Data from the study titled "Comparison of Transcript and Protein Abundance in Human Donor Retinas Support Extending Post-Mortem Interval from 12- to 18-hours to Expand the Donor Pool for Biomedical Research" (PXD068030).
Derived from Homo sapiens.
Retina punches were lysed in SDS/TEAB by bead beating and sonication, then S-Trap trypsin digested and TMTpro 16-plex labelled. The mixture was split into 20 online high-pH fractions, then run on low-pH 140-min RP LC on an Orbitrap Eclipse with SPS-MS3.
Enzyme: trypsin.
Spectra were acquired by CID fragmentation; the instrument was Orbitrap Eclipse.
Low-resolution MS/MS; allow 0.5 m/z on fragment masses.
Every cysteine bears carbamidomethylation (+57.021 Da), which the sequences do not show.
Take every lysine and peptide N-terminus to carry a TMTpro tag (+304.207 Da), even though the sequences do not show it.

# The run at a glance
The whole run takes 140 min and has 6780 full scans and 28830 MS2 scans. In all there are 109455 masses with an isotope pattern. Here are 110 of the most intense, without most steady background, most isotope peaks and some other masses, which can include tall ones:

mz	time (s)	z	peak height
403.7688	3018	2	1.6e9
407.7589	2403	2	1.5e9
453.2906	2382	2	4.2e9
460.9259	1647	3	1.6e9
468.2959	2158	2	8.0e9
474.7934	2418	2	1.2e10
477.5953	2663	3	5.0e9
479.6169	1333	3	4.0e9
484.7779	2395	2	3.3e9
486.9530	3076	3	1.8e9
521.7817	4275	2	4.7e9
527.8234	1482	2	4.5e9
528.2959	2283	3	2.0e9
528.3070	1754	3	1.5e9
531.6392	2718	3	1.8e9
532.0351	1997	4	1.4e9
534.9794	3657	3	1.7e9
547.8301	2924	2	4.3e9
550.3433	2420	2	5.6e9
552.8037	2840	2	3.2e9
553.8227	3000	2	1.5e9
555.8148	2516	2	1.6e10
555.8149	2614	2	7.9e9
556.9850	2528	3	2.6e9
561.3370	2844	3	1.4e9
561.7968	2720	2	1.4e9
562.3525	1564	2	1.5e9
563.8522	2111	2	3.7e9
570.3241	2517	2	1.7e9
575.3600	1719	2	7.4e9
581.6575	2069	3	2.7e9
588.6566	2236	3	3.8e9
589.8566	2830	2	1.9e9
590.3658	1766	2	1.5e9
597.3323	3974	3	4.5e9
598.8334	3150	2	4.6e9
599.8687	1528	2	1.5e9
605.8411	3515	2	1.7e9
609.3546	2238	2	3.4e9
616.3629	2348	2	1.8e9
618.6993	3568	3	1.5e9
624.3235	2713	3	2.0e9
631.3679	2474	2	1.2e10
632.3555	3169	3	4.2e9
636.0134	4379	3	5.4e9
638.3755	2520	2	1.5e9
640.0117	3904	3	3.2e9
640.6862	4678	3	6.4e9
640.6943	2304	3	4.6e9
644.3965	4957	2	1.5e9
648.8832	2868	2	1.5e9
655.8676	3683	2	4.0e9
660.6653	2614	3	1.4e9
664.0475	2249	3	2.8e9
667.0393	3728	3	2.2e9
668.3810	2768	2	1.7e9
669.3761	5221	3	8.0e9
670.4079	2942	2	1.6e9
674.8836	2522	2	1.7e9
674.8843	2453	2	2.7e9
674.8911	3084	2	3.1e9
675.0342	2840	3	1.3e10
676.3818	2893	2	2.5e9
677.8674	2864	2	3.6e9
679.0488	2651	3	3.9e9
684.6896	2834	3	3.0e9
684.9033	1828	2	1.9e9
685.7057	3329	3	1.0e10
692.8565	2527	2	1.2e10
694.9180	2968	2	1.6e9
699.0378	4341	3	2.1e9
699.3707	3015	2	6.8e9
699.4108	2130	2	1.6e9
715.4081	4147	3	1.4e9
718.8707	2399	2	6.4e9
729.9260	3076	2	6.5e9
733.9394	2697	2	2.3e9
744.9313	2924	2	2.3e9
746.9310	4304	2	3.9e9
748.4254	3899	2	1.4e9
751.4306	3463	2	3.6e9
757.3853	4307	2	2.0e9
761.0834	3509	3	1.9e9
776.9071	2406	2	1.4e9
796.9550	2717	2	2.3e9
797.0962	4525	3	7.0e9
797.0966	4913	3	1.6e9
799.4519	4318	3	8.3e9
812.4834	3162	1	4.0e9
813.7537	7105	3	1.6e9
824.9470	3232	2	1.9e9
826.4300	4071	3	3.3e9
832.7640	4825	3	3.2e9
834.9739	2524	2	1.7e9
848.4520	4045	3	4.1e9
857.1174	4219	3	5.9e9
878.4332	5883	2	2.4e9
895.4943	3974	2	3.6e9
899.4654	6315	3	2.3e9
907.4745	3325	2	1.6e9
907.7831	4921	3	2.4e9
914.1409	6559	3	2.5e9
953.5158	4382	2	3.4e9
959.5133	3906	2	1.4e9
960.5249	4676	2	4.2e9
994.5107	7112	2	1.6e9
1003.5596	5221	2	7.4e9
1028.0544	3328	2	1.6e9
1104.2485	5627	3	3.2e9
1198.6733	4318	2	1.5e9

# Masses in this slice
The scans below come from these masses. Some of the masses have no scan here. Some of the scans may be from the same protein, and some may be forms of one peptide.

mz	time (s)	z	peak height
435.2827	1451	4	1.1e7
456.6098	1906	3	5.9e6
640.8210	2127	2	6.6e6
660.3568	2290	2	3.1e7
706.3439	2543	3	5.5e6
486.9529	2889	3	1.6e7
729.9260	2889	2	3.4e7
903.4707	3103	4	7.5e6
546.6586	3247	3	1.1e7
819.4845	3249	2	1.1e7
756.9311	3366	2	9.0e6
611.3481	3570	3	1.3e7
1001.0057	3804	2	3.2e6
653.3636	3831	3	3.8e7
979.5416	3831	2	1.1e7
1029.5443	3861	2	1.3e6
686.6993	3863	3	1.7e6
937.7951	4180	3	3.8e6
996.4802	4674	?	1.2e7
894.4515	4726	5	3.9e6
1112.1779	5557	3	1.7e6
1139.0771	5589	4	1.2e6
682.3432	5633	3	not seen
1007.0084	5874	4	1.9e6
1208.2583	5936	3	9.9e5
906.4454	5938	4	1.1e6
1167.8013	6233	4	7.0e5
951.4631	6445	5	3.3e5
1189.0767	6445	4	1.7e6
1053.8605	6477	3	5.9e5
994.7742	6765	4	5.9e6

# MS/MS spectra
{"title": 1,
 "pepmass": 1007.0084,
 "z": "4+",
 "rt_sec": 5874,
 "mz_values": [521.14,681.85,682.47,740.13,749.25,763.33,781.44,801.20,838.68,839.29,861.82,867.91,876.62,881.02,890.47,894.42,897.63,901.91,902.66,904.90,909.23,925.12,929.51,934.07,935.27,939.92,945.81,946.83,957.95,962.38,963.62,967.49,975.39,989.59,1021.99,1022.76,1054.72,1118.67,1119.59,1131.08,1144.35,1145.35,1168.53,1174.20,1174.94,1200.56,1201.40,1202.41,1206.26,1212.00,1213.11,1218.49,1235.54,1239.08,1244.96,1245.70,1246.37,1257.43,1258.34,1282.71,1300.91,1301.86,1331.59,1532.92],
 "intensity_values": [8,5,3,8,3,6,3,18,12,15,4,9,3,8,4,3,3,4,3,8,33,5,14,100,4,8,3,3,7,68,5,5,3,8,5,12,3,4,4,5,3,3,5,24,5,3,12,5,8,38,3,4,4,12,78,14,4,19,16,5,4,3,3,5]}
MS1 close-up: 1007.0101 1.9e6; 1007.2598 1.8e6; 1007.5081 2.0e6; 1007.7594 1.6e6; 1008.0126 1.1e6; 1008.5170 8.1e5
Peptide call: SLAEEYGLDTINKDEIISSM[+15.9949]DNPDNEIVLY
Certainty: 0.80
Other possibilities: something unlisted (0.20)
Protein: NEDD8-activating enzyme E1 regulatory subunit (NAE1, Q13564), if the peptide is right
Ion assignments: y8 962.38, b7 1054.72, b9 +LD 1282.71, b15++ 1144.35, b17++ +II 1257.43, b18++ +S 1300.91

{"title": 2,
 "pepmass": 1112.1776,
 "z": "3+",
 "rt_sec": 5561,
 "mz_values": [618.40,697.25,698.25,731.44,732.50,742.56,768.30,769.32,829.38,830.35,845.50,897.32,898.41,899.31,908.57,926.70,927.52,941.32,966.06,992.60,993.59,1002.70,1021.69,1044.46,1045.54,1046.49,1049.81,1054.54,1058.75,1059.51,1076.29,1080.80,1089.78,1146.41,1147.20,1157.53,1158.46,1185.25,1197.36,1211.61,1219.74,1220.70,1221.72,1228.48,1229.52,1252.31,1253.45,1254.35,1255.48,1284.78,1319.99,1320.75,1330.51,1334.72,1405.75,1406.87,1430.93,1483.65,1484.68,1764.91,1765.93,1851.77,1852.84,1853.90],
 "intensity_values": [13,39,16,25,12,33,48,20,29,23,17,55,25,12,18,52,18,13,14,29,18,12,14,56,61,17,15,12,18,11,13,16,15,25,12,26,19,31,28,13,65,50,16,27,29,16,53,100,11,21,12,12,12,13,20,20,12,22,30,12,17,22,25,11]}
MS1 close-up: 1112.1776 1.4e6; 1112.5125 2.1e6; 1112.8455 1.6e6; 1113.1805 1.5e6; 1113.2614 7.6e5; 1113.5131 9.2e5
Peptide call: IAEINFNIDADEDSPSAALFEACCSDR
Certainty: 0.99
Other possibilities: -
Protein: Serine/threonine-protein phosphatase 6 regulatory subunit 2 (PPP6R2, O75170)
Ion assignments: y5 697.25, y6 +A 768.30, y7 +E 897.32, y8 +F 1044.46, y9 +L 1157.53, y10 +A 1228.48, y13 +PSA 1483.65, y13++ 742.56, y19++ 1058.75, b3 +IAE 618.40, b4 +I 731.44, b5 +N 845.50, b6 +F 992.60, b9 +NID 1334.72, b10 +A 1405.75, b13 +DED 1764.91, b14 +S 1851.77, b14++ 926.70, b18++ 1089.78, b19++ +L 1146.41, b22++ +FEA 1319.99, b8 or b20++ 1219.74, y5 isotope 698.25, b4 isotope 732.50, y6 isotope 769.32, y7 isotope 898.41, b6 isotope 993.59, y9 isotope 1158.46, b10 isotope 1406.87, b14 isotope 1852.84

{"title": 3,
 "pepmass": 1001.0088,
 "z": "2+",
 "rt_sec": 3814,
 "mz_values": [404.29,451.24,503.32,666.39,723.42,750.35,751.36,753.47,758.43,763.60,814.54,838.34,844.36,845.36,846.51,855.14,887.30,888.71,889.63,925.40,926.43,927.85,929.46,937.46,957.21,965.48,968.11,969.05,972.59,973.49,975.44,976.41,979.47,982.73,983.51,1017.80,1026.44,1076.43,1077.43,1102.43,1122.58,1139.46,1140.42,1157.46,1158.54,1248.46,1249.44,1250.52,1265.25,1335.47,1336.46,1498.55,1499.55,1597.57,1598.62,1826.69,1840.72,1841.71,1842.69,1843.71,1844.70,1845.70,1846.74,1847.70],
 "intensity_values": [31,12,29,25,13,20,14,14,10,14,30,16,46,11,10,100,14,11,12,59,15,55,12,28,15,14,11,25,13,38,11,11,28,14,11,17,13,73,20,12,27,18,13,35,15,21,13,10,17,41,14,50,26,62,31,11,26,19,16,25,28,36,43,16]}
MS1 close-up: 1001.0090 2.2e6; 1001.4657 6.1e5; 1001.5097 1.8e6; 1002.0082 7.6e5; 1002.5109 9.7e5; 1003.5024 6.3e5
Peptide call: VVYSGDTMPCEALVR
Certainty: 0.99
Other possibilities: -
Protein: Zinc phosphodiesterase ELAC protein 2 (ELAC2, Q9BQ52)
Ion assignments: y7 844.36, y8 +M 975.44, y9 +T 1076.43, y11 +GD 1248.46, y12 +S 1335.47, y13 +Y 1498.55, y14 +V 1597.57, b1 +V 404.29, b2 +V 503.32, b3 +Y 666.39, b4 +S 753.47, b6 +GD 925.40, b7 +T 1026.44, b8 +M 1157.46, b14 1826.69, b8-H2O 1139.46, y7 isotope 845.36, b6 isotope 926.43, y9 isotope 1077.43, b8-H2O isotope 1140.42, b8 isotope 1158.54, y11 isotope 1249.44, y12 isotope 1336.46, y13 isotope 1499.55, y14 isotope 1598.62

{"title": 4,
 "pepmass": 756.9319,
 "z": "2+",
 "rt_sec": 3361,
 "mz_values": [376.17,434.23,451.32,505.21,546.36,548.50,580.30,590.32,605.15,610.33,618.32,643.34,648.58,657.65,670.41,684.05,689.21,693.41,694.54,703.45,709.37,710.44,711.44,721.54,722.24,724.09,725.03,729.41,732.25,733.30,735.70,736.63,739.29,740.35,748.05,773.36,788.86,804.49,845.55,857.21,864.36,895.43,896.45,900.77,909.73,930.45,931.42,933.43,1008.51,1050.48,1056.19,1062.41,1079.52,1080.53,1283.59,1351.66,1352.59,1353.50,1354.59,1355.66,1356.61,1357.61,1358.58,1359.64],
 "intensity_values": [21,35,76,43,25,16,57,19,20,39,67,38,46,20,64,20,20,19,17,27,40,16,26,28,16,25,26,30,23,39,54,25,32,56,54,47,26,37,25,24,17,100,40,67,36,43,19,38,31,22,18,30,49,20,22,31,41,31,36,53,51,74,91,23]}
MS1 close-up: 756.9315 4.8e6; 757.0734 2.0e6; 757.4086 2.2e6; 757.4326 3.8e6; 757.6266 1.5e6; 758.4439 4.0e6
Peptide call: EAIWEEK
Certainty: 0.99
Other possibilities: -
Protein: Adenylyltransferase and sulfurtransferase MOCS3 (MOCS3, O95396)
Ion assignments: y1 +K 451.32, y2 +E 580.30, y3 +E 709.37, y4 +W 895.43, y5 +I 1008.51, y6 +A 1079.52, b1 +E 434.23, b2 +A 505.21, b3 +I 618.32, b4 +W 804.49, b5 +E 933.43, b6 +E 1062.41, a3 590.32, parent-H2O++ 748.05, y3 isotope 710.44, y4 isotope 896.45, y6 isotope 1080.53

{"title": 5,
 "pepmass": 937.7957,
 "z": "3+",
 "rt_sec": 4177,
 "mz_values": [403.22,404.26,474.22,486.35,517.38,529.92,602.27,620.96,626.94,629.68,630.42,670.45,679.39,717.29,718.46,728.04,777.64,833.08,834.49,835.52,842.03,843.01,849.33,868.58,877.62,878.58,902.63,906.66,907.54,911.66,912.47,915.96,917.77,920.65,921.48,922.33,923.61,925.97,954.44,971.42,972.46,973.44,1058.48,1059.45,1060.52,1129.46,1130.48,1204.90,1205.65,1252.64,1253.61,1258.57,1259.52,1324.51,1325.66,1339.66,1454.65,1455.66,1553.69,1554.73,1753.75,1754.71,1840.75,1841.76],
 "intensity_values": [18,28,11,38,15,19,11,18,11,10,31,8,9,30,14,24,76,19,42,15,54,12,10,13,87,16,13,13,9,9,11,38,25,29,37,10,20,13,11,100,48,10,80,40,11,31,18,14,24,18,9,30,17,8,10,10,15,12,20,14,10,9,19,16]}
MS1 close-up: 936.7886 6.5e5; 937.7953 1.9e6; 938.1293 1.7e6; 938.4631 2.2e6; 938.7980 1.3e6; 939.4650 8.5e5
Peptide call: VLLGFSSDESDVEASPR[+0.9840]DQAGGGGR
Certainty: 0.99
Other possibilities: -
Protein: Inner nuclear membrane protein Man1 (LEMD3, Q9Y2U8)
Ion assignments: y5 403.22, y6 +A 474.22, y7 +Q 602.27, y8 +D 717.29, y10 +PR[+0.9840] 971.42, y10++ 486.35, y11 +S 1058.48, y11++ 529.92, y12 +A 1129.46, y13 +E 1258.57, y13++ 629.68, y14++ +V 679.39, y18++ 902.63, b1 +V 404.26, b2 +L 517.38, b3 +L 630.42, b5 +GF 834.49, b9 1252.64, b9++ 626.94, b10 +S 1339.66, b11 +D 1454.65, b12 +V 1553.69, b12++ 777.64, b13++ +E 842.03, b14 +A 1753.75, b14++ 877.62, b15 +S 1840.75, y10-NH3 954.44, y13-H2O++ 620.96, b13-H2O++ 833.08, b14-H2O++ 868.58, y24++ or b20++ 1204.90, y8 isotope 718.46, b5 isotope 835.52, y10 isotope 972.46, y11 isotope 1059.45, y12 isotope 1130.48, b9 isotope 1253.61, y13 isotope 1259.52, b11 isotope 1455.66, b12 isotope 1554.73, b14 isotope 1754.71, b15 isotope 1841.76

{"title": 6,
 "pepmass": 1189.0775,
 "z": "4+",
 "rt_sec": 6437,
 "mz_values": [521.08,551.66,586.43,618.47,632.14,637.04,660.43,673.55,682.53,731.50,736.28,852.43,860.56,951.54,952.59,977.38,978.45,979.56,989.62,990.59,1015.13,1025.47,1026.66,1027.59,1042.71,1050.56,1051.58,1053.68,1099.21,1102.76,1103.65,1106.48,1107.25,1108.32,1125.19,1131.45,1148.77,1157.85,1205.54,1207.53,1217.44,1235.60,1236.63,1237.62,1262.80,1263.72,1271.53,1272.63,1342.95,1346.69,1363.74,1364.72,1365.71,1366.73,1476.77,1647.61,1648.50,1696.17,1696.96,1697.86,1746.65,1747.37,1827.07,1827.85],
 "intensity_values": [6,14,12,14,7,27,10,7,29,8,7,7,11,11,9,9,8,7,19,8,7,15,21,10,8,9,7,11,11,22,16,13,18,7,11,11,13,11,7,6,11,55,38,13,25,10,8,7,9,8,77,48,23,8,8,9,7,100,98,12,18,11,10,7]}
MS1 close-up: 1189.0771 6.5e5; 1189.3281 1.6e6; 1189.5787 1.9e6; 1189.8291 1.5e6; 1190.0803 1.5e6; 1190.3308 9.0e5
Peptide call: EILAEELCTPPDPGAAFVVVECPDESFIQPICENATFQR
Certainty: 0.90
Other possibilities: -
Protein: Zinc phosphodiesterase ELAC protein 2 (ELAC2, Q9BQ52)
Ion assignments: y8 1025.47, y10 +PI 1235.60, y10++ 618.47, y12 +IQ 1476.77, y17++ 1026.66, y18++ +C 1106.48, y29++ 1647.61, y31++ +TP 1746.65, b3 +EIL 660.43, b4 +A 731.50, b5 +E 860.56, b6 +E 989.62, b7 +L 1102.76, b14 1827.07, b19++ 1157.85, b20++ +V 1207.53, y11-NH3 1346.69, b19-H2O++ 1148.77, b22-H2O++ 1342.95, y11++ or b9++ 682.53, b8 or b21-H2O++ 1262.80, y11 or b9 1363.74, b28++ or y30++ 1696.17, b6 isotope 990.59, b7 isotope 1103.65, y10 isotope 1236.63

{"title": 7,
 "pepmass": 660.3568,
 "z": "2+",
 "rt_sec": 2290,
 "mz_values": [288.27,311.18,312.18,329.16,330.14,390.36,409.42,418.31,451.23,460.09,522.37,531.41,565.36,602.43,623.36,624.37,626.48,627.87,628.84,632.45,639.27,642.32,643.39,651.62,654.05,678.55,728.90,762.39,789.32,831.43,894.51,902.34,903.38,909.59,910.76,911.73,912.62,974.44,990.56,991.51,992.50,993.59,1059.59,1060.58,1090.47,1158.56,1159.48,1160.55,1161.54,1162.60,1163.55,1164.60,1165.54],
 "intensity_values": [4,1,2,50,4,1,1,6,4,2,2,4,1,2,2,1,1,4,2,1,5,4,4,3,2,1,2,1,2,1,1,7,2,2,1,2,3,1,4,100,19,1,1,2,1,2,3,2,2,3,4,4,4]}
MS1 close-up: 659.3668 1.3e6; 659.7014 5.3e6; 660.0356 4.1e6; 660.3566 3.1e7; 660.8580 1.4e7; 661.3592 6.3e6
Peptide call: ILACNDPGR
Certainty: 0.99
Other possibilities: -
Protein: TBC1 domain family member 24 (TBC1D24, Q9ULP9)
Ion assignments: y3 +PGR 329.16, y8 902.34, b1 +I 418.31, b2 +L 531.41, b3 +A 602.43, b6 +CND 991.51, y3-NH3 312.18, y8 isotope 903.38, b6 isotope 992.50

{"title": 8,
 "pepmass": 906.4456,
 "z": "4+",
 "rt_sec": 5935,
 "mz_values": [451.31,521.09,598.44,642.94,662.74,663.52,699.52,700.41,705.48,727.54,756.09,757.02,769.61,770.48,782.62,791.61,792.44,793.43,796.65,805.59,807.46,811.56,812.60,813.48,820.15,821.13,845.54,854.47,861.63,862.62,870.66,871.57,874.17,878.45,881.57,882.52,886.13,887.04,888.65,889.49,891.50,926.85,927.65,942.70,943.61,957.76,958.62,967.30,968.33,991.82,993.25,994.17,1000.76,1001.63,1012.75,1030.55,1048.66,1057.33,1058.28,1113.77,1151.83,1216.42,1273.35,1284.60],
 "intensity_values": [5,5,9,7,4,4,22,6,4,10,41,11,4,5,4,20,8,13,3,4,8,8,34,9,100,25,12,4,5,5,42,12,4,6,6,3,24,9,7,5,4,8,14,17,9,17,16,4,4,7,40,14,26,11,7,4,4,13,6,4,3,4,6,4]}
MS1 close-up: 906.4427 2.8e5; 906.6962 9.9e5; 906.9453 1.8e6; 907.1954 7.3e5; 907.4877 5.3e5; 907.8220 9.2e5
Peptide call: MCEEEEGDLLLFLTGQEEIDEACKR
Certainty: 0.99
Other possibilities: -
Protein: ATP-dependent RNA helicase DHX15 (DHX15, O43143)
Ion assignments: y7++ 598.44, y9++ +EE 727.54, y10++ +Q 791.61, y11++ +G 820.15, y12++ +T 870.66, y14++ +FL 1000.76, y15++ +L 1057.33, y16++ +L 1113.77, b4 854.47, b8 1284.60, b10++ +LL 756.09, b11++ +L 812.60, b12++ +F 886.13, b13++ +L 942.70, b14++ +T 993.25

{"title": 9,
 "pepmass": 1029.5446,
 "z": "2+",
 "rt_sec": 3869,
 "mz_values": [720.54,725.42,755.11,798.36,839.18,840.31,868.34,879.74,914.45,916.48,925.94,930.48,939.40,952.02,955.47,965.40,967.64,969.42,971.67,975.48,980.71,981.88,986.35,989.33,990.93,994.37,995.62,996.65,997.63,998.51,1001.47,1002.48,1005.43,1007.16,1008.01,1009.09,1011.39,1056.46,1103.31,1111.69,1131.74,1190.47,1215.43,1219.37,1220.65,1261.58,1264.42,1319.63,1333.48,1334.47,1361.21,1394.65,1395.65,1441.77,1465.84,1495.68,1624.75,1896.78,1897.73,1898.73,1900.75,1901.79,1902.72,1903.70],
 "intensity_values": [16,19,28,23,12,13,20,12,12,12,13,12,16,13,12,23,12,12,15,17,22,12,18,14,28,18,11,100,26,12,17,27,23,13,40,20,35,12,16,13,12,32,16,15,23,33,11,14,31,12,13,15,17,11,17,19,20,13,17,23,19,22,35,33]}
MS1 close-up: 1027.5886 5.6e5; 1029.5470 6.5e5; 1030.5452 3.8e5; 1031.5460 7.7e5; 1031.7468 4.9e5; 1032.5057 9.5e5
Peptide call: EETGFSTYNPQVIIR
Certainty: 0.99
Other possibilities: -
Protein: Laminin subunit alpha-2 (LAMA2, P24043)
Ion assignments: y6 725.42, y8 +YN 1002.48, y10 +ST 1190.47, y12 +GF 1394.65, y13 +T 1495.68, y14 +E 1624.75, b5 868.34, b6 +S 955.47, b7 +T 1056.46, b8 +Y 1219.37, b9 +N 1333.48, y11-H2O 1319.63, a5 840.31, b9 isotope 1334.47

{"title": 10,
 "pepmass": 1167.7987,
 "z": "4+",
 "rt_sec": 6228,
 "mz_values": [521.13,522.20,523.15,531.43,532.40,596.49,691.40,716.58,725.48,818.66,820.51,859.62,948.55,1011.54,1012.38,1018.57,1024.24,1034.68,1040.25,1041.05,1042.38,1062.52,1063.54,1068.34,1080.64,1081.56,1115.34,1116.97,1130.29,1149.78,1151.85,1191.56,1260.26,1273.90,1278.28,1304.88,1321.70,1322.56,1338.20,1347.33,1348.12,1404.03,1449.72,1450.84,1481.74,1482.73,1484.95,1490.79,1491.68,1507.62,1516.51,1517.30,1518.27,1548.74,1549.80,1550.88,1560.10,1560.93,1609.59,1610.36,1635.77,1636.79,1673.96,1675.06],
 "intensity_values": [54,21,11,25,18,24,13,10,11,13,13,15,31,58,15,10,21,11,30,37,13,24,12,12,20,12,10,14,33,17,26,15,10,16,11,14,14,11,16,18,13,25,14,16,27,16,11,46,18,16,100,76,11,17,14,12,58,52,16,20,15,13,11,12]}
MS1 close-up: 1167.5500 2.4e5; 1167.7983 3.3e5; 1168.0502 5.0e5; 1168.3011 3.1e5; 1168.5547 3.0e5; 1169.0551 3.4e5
Peptide call: LLCEQNEEEVSPQLFTFHEAVSQM[+15.9949]VEMEEQVVEDHR at M+2
Certainty: 0.45
Other possibilities: LLCEQNEEEVSPQLFTFHEAVSQMVEM[+15.9949]EEQVVEDHR at M+2 (0.25); LLCEQNEEEVSPQLFTFHEAVSQ[+0.9840]M[+15.9949]VEMEEQVVEDHR at M+1 (0.10); LLCEQNEEEVSPQLFTFHEAVSQM[+15.9949]VEMEEQ[+0.9840]VVEDHR at M+1 (0.05); something unlisted (0.15)
Protein: Kinesin-like protein KIF2A (KIF2A, O00139)
Ion assignments (best match): y8 1011.54, y19++ 1149.78, y21++ +TF 1273.90, y22++ +F 1347.33, y25++ +PQL 1516.51, y26++ +S 1560.10, y26+++ 1040.25, y27++ +V 1609.59, y28++ +E 1673.96, b2 +LL 531.43, b3 +C 691.40, b4 +E 820.51, b5 +Q 948.55, b6 +N 1062.52, b7 +E 1191.56, b9 +EE 1449.72, b10 +V 1548.74, b11 +S 1635.77, y12-H2O 1481.74, y8 isotope 1012.38, b6 isotope 1063.54, b10 isotope 1549.80, b11 isotope 1636.79

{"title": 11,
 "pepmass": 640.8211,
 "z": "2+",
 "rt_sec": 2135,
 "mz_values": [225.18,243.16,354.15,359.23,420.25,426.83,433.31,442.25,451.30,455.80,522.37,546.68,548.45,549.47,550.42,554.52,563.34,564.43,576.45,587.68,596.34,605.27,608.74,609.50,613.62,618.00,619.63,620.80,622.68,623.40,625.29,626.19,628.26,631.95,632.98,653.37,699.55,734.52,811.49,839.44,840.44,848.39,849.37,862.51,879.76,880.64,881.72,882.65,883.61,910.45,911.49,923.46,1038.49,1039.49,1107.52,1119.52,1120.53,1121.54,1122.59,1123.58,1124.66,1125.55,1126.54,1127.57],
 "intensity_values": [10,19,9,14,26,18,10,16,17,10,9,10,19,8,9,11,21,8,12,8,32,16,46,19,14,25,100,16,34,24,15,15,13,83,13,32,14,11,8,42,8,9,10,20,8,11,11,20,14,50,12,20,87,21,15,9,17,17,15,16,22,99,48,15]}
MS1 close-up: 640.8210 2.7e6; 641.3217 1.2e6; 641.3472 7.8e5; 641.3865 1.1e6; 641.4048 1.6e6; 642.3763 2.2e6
Peptide call: QGYWAQSH
Certainty: 0.99
Other possibilities: -
Protein: TBC1 domain family member 24 (TBC1D24, Q9ULP9)
Ion assignments: y2 +SH 243.16, y4 +AQ 442.25, y5 +W 628.26, y7 +GY 848.39, b1 +Q 433.31, b3 +GY 653.37, b4 +W 839.44, b5 +A 910.45, b6 +Q 1038.49, b7 +S 1125.55, y3-NH3 354.15, b7-H2O 1107.52, a3 625.29, a4 811.49, parent-H2O++ 631.95, b4 isotope 840.44, b5 isotope 911.49, b6 isotope 1039.49, b7 isotope 1126.54

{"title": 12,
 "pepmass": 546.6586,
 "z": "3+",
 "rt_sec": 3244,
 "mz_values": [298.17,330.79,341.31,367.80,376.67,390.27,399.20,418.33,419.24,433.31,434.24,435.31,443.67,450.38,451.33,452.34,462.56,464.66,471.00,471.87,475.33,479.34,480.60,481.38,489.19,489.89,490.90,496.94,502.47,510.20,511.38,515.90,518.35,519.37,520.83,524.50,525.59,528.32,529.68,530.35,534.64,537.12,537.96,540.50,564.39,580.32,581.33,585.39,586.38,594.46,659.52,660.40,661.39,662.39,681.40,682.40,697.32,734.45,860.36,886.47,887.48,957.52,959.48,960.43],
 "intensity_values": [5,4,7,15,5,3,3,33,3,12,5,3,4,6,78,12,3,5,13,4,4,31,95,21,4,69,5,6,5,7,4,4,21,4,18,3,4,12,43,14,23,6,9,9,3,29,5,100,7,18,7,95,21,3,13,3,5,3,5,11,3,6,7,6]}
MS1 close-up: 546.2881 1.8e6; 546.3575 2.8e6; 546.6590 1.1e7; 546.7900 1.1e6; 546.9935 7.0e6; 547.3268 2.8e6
Peptide call: ELIPEATEK
Certainty: 0.99
Other possibilities: -
Protein: Liver carboxylesterase 1 (CES1, P23141)
Ion assignments: y1 +K 451.33, y2 +E 580.32, y3 +T 681.40, y4++ +A 376.67, y6++ +PE 489.89, b3 +ELI 660.40, b5 +PE 886.47, b6 +A 957.52, b6++ 479.34, b7++ +T 529.68, b8++ +E 594.46, y1-H2O 433.31, y4-H2O 734.45, y4-H2O++ 367.80, b7-H2O++ 520.83, b8-H2O++ 585.39, y1 isotope 452.34, y2 isotope 581.33, b3 isotope 661.39, y3 isotope 682.40, b5 isotope 887.48

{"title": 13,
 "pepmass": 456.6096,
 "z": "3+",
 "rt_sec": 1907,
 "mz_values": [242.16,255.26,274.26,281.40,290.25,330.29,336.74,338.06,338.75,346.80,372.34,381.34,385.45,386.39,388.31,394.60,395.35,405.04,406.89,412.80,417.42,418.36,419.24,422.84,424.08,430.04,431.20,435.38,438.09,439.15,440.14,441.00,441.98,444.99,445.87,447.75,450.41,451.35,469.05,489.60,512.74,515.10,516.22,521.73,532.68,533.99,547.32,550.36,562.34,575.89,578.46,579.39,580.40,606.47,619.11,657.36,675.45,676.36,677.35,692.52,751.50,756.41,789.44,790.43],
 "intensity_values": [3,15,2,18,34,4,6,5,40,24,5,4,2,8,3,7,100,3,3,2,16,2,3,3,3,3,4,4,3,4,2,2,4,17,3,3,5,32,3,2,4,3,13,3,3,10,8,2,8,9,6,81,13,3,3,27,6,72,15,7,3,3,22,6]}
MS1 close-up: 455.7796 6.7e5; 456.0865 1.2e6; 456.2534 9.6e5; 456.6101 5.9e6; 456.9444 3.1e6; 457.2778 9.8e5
Peptide call: QENIAGK
Certainty: 0.80
Other possibilities: something unlisted (0.20)
Protein: Isoform 2 of B-cell lymphoma/leukemia 11B (BCL11B, Q9C0K0-2), if the peptide is right
Ion assignments: y1 +K 451.35, y3 +AG 579.39, y3++ 290.25, y4 +I 692.52, y4++ 346.80, b2 +QE 562.34, b3 +N 676.36, b4 +I 789.44, b4++ 395.35, b4-H2O++ 386.39, y3 isotope 580.40, b3 isotope 677.35, b4 isotope 790.43

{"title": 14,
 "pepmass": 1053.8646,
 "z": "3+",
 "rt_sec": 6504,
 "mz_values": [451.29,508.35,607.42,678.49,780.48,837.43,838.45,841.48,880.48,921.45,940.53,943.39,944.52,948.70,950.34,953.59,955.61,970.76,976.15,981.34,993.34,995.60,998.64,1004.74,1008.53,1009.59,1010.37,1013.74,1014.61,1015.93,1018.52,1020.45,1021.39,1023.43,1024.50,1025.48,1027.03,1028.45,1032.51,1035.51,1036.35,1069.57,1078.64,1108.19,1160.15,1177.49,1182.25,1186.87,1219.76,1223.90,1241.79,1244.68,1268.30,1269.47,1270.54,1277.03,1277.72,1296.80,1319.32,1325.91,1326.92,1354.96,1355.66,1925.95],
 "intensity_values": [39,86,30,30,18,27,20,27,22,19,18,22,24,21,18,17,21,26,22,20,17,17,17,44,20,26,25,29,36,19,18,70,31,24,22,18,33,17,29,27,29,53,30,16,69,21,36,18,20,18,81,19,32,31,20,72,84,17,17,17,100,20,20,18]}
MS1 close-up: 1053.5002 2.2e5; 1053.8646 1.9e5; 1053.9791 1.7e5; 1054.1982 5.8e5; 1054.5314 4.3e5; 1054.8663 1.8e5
Peptide call: LVTSLEDDFDEELDTEYYAVGK
Certainty: 0.90
Other possibilities: -
Protein: Transport and Golgi organization protein 1 homolog (MIA3, Q5JRA6)
Ion assignments: y1 +K 451.29, y2 +G 508.35, y3 +V 607.42, y4 +A 678.49, y5 +Y 841.48, y6 +Y 1004.74, b8 1177.49, b14 1925.95, b16++ +TE 1078.64, b17++ +Y 1160.15, b18++ +Y 1241.79, b19++ +A 1277.03, b20++ +V 1326.92, b16-H2O++ 1069.57, b19-H2O++ 1268.30

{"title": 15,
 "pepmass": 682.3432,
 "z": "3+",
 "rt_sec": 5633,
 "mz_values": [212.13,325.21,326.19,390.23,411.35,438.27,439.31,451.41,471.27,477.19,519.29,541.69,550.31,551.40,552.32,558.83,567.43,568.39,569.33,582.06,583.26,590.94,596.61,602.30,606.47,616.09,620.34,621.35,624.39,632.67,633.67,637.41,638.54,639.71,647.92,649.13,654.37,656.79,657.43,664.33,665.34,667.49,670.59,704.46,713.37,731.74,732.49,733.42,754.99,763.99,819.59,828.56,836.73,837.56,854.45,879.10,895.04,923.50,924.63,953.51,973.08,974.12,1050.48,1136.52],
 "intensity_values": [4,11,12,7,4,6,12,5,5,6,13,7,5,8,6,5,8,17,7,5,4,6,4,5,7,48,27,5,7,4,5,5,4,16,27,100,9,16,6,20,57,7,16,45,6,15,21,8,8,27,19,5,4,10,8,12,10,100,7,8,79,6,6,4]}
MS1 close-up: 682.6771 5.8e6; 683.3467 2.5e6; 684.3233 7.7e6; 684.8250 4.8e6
Peptide call: WESFVEETLTETNR
Certainty: 0.90
Other possibilities: -
Protein: Serine/threonine-protein phosphatase 6 regulatory subunit 2 (PPP6R2, O75170)
Ion assignments: y3 +TNR 390.23, y4 +E 519.29, y10++ 596.61, b4 854.45, b5 +V 953.51, b7++ +EE 606.47, b8++ +T 656.79, b10++ +LT 763.99, b11++ +E 828.56, b12++ +T 879.10, b8-H2O++ 647.92, b11-H2O++ 819.59, y5 or b2 620.34, b9-H2O++ or y12-H2O++ 704.46

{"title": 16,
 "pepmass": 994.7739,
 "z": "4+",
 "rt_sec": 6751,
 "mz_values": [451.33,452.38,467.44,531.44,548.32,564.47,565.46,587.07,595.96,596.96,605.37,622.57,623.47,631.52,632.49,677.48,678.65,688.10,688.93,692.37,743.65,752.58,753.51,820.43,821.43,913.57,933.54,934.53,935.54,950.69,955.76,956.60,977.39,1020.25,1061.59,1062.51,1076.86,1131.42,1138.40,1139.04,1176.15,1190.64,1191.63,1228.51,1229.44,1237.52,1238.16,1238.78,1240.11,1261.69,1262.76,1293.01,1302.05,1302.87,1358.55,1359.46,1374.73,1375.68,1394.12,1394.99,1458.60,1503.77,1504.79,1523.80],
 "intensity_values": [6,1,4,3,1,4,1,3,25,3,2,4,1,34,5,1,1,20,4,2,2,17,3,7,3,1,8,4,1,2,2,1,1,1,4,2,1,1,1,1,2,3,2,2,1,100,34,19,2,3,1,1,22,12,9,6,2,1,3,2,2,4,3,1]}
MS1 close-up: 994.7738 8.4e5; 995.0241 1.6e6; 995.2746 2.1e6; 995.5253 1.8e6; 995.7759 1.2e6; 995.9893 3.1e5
Peptide call: DQGSQLQEALEPDPLLTALESQDCVEQLLK
Certainty: 0.99
Other possibilities: -
Protein: Serine/threonine-protein phosphatase 6 regulatory subunit 2 (PPP6R2, O75170)
Ion assignments: y1 +K 451.33, y2 +L 564.47, y19++ 1237.52, y20++ +E 1302.05, y21++ +L 1358.55, b5 820.43, b6 +L 933.54, b7 +Q 1061.59, b8 +E 1190.64, b8++ 595.96, b9 +A 1261.69, b9++ 631.52, b10 +L 1374.73, b10++ 688.10, b11 +E 1503.77, b11++ 752.58, y1 isotope 452.38, y2 isotope 565.46, b5 isotope 821.43, b7 isotope 1062.51, b8 isotope 1191.63, b9 isotope 1262.76, b10 isotope 1375.68, b11 isotope 1504.79

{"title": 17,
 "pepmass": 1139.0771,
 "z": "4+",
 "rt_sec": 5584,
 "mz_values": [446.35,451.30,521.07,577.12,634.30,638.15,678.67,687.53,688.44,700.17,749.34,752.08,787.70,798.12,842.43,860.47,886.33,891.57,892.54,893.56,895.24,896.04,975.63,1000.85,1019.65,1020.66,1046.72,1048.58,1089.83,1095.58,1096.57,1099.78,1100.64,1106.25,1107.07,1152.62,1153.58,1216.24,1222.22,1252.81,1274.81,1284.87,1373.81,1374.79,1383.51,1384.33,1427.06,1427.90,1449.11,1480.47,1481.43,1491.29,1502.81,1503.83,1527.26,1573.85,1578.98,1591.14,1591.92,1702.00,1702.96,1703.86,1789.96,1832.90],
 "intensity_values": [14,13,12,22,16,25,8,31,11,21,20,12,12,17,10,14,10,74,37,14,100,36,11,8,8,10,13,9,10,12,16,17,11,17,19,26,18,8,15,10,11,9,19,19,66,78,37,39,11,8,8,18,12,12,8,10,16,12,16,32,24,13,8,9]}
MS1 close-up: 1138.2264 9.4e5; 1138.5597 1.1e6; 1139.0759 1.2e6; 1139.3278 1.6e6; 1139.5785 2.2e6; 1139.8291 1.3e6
Peptide call: IELTVDGNQVEAQSPNPASTSADTNDPVFVGGFPDDLK
Certainty: 0.90
Other possibilities: -
Protein: Laminin subunit alpha-2 (LAMA2, P24043)
Ion assignments: y1 +K 451.30, y5 891.57, y5++ 446.35, y7 +GF 1095.58, y8 +G 1152.62, y8++ 577.12, y10++ +FV 700.17, y12++ +PV 798.12, y18++ 1099.78, y24++ 1383.51, y25++ +S 1427.06, y28++ +EAQ 1591.14, y32++ 1789.96, b5 860.47, b6 +D 975.63, b9 +GNQ 1274.81, b10 +V 1373.81, b10++ 687.53, b11 +E 1502.81, b12 +A 1573.85, b13 +Q 1702.00, b14++ +S 895.24, b21++ 1222.22, b26++ 1480.47, y16++ or y6-H2O 1020.66, y5 isotope 892.54, y8 isotope 1153.58, b10 isotope 1374.79, b11 isotope 1503.83, b13 isotope 1702.96

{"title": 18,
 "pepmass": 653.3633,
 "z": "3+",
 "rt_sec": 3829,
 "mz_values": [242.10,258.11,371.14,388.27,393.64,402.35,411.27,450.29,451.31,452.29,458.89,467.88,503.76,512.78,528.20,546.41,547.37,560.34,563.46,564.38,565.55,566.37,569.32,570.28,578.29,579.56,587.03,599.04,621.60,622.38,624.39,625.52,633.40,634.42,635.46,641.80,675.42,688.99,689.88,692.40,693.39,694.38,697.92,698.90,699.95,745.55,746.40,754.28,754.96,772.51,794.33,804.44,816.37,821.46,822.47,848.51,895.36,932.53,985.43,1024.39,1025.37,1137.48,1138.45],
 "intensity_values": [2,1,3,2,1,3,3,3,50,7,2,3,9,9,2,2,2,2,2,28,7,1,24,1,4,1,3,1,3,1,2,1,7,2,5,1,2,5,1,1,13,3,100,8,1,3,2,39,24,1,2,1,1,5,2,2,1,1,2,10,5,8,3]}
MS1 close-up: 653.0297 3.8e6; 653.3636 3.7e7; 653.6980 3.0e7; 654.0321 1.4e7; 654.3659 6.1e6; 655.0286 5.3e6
Peptide call: ELSCTELQELK
Certainty: 0.99
Other possibilities: -
Protein: TBC1 domain family member 24 (TBC1D24, Q9ULP9)
Ion assignments: y1 +K 451.31, y2 +L 564.38, y3 +E 693.39, y4 +Q 821.46, y4++ 411.27, y5++ +L 467.88, b5 895.36, b6 +E 1024.39, b6++ 512.78, b7 +L 1137.48, b7++ 569.32, b8++ +Q 633.40, b9++ +E 697.92, b10++ +L 754.28, y3-H2O 675.42, b6-H2O++ 503.76, b9-H2O++ 688.99, y1 isotope 452.29, y2 isotope 565.55, y3 isotope 694.38, y4 isotope 822.47, b6 isotope 1025.37, b7 isotope 1138.45

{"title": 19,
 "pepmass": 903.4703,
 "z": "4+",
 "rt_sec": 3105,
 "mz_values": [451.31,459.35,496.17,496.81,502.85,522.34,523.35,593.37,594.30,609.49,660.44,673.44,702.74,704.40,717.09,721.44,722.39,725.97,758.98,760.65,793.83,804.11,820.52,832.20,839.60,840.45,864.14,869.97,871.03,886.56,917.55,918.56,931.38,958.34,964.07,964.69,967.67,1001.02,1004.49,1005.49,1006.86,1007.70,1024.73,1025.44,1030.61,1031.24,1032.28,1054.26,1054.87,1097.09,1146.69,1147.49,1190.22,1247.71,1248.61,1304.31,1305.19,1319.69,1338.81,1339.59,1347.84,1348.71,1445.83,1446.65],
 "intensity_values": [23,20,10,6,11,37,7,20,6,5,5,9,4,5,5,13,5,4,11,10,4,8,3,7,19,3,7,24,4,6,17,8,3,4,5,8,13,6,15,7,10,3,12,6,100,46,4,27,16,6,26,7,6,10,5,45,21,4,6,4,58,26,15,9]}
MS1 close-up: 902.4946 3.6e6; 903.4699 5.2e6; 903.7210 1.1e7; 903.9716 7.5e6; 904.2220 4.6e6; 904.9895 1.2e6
Peptide call: ARPSQFPEQSSSAQQN[+0.9840]GSVSDISPVQAAK
Certainty: 0.65
Other possibilities: something unlisted (0.35)
Protein: Kinesin-like protein KIF2A (KIF2A, O00139), if the peptide is right
Ion assignments: y1 +K 451.31, y2 +A 522.34, y3 +A 593.37, y4 +Q 721.44, y5 +V 820.52, y6 +P 917.55, y6++ 459.35, y7 +S 1004.49, y7++ 502.85, y10 +SDI 1319.69, y10++ 660.44, b6++ 496.17, b8++ +PE 609.49, b9++ +Q 673.44, b11++ +SS 760.65, b18++ 1097.09, b19++ +V 1146.69, b20++ +S 1190.22, b21++ +D 1247.71, b22++ +I 1304.31, b23++ +S 1347.84, b25++ +PV 1445.83, y4-NH3 704.40, y14++ or b13++ 839.60, y16++ or b15++ 967.67, y2 isotope 523.35, y3 isotope 594.30, y4 isotope 722.39, y6 isotope 918.56, y7 isotope 1005.49

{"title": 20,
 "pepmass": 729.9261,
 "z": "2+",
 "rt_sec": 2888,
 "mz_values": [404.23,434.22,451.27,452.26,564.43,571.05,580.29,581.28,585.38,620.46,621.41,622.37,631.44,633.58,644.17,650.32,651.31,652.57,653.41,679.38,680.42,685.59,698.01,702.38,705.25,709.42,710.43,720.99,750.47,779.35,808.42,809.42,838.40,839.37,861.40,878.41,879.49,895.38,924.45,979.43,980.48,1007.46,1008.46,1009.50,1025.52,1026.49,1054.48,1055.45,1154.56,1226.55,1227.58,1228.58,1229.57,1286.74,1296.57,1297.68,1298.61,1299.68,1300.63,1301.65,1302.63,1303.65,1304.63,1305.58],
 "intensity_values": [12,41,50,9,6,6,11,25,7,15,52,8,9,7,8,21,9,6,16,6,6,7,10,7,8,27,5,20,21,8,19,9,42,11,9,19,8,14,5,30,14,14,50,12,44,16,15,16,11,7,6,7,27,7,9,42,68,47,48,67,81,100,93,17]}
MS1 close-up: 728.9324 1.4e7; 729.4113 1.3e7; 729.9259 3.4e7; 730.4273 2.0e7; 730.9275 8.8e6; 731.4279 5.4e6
Peptide call: EFQEGLK
Certainty: 0.99
Other possibilities: -
Protein: Cholinesterase (BCHE, P06276)
Ion assignments: y1 +K 451.27, y2 +L 564.43, y3 +G 621.41, y4 +E 750.47, y6 +FQ 1025.52, b1 +E 434.22, b2 +F 581.28, b3 +Q 709.42, b4 +E 838.40, b5 +G 895.38, b6 +L 1008.46, y5 or b5-NH3 878.41, parent-H2O++ 720.99, y1 isotope 452.26, y3 isotope 622.37, b3 isotope 710.43, b4 isotope 839.37, b6 isotope 1009.50, y6 isotope 1026.49

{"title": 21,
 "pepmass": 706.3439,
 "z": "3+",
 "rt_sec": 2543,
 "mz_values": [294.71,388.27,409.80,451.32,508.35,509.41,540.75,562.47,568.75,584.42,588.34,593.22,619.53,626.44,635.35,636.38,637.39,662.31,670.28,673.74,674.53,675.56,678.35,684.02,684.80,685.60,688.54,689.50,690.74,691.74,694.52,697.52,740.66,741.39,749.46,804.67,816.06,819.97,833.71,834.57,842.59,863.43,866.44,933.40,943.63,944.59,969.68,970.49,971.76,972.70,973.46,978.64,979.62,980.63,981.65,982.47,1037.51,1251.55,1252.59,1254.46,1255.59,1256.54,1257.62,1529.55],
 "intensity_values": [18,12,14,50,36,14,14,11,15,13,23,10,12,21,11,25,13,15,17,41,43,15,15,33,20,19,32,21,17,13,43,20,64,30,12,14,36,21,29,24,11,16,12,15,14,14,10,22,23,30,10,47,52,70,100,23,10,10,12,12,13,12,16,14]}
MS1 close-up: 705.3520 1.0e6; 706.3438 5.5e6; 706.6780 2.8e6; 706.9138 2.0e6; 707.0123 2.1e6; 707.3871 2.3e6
Peptide call: SGWNNSSFDDDHK
Certainty: 0.99
Other possibilities: -
Protein: Plakophilin-4 (PKP4, Q99569)
Ion assignments: y1 +K 451.32, y2 +H 588.34, y2++ 294.71, y4++ +DD 409.80, y5 +D 933.40, y6++ +F 540.75, y7++ +S 584.42, y8 +S 1254.46, b3 +SGW 635.35, b4 +N 749.46, b7 +NSS 1037.51, b8++ +F 593.22, b11 +DDD 1529.55, b12++ +H 833.71, b5 or y12++ 863.43

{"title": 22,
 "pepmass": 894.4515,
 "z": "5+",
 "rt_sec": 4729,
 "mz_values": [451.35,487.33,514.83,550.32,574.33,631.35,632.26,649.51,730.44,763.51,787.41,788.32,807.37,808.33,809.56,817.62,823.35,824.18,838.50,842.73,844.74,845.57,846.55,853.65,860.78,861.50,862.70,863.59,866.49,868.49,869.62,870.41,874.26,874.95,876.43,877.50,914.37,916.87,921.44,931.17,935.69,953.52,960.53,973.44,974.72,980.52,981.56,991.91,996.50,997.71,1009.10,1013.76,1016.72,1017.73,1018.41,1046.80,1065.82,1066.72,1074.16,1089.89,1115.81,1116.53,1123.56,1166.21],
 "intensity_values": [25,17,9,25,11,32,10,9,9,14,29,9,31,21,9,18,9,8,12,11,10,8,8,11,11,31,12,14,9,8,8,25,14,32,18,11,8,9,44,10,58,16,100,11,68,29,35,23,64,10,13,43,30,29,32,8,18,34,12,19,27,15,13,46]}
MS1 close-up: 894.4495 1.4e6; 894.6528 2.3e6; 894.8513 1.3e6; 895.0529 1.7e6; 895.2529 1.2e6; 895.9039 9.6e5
Peptide call: ELTVDPTAAGDVRPIMHHPPNQIDDLETQWGVGSSPQR
Certainty: 0.90
Other possibilities: -
Protein: Kinesin-like protein KIF2A (KIF2A, O00139)
Ion assignments: y4 487.33, y5 +S 574.33, y6 +G 631.35, y7 +V 730.44, y8 +G 787.41, y9 +W 973.44, b29+++ 1166.21, y6 isotope 632.26, y8 isotope 788.32

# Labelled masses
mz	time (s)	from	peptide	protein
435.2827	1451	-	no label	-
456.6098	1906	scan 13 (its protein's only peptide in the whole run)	QENIAGK (uncertain)	BCL11B, if the peptide is right (rests on one peptide)
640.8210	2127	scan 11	QGYWAQSH	TBC1D24
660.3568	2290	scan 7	ILACNDPGR	TBC1D24
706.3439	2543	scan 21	SGWNNSSFDDDHK	PKP4
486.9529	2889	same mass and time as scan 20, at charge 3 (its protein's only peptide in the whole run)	EFQEGLK	BCHE (rests on one peptide)
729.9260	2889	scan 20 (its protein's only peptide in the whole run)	EFQEGLK	BCHE (rests on one peptide)
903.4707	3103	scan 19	ARPSQFPEQSSSAQQN[+0.9840]GSVSDISPVQAAK (uncertain)	KIF2A, if the peptide is right
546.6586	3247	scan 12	ELIPEATEK	CES1
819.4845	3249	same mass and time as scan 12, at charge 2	ELIPEATEK	CES1
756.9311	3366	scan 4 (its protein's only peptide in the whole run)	EAIWEEK	MOCS3 (rests on one peptide)
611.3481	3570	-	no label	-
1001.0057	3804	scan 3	VVYSGDTMPCEALVR	ELAC2
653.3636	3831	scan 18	ELSCTELQELK	TBC1D24
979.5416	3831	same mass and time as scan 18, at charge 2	ELSCTELQELK	TBC1D24
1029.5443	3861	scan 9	EETGFSTYNPQVIIR	LAMA2
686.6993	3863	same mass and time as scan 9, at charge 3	EETGFSTYNPQVIIR	LAMA2
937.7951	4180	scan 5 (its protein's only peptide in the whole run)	VLLGFSSDESDVEASPR[+0.9840]DQAGGGGR	LEMD3 (rests on one peptide)
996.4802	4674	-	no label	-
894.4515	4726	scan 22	ELTVDPTAAGDVRPIMHHPPNQIDDLETQWGVGSSPQR	KIF2A
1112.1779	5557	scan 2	IAEINFNIDADEDSPSAALFEACCSDR	PPP6R2
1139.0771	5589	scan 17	IELTVDGNQVEAQSPNPASTSADTNDPVFVGGFPDDLK	LAMA2
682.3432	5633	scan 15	WESFVEETLTETNR	PPP6R2
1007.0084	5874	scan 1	SLAEEYGLDTINKDEIISSM[+15.9949]DNPDNEIVLY (uncertain)	NAE1, if the peptide is right
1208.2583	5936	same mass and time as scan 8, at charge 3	MCEEEEGDLLLFLTGQEEIDEACKR	DHX15
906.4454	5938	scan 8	MCEEEEGDLLLFLTGQEEIDEACKR	DHX15
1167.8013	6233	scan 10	LLCEQNEEEVSPQLFTFHEAVSQM[+15.9949]VEMEEQVVEDHR at M+2 (modification uncertain)	KIF2A
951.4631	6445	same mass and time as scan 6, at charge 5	EILAEELCTPPDPGAAFVVVECPDESFIQPICENATFQR	ELAC2
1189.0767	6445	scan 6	EILAEELCTPPDPGAAFVVVECPDESFIQPICENATFQR	ELAC2
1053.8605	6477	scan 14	LVTSLEDDFDEELDTEYYAVGK	MIA3
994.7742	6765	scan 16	DQGSQLQEALEPDPLLTALESQDCVEQLLK	PPP6R2

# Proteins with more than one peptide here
- Scans 2, 15 and 16: 3 peptides of Serine/threonine-protein phosphatase 6 regulatory subunit 2 (PPP6R2, O75170). These scans cover residues 224-253, 515-528 and 600-626 of its 966 residues.
- Scans 3 and 6: 2 peptides of Zinc phosphodiesterase ELAC protein 2 (ELAC2, Q9BQ52). These scans cover residues 290-328 and 661-675 of its 826 residues.
- Scans 7, 11 and 18: 3 peptides of TBC1 domain family member 24 (TBC1D24, Q9ULP9). These scans cover residues 26-36, 41-48 and 158-166 of its 559 residues.
- Scans 9 and 17: 2 peptides of Laminin subunit alpha-2 (LAMA2, P24043). These scans cover residues 1263-1277 and 3037-3074 of its 3122 residues.
- Scans 10 and 22: 2 peptides of Kinesin-like protein KIF2A (KIF2A, O00139). These scans cover residues 552-589 and 594-629 of its 706 residues. Scan 19 may belong here too.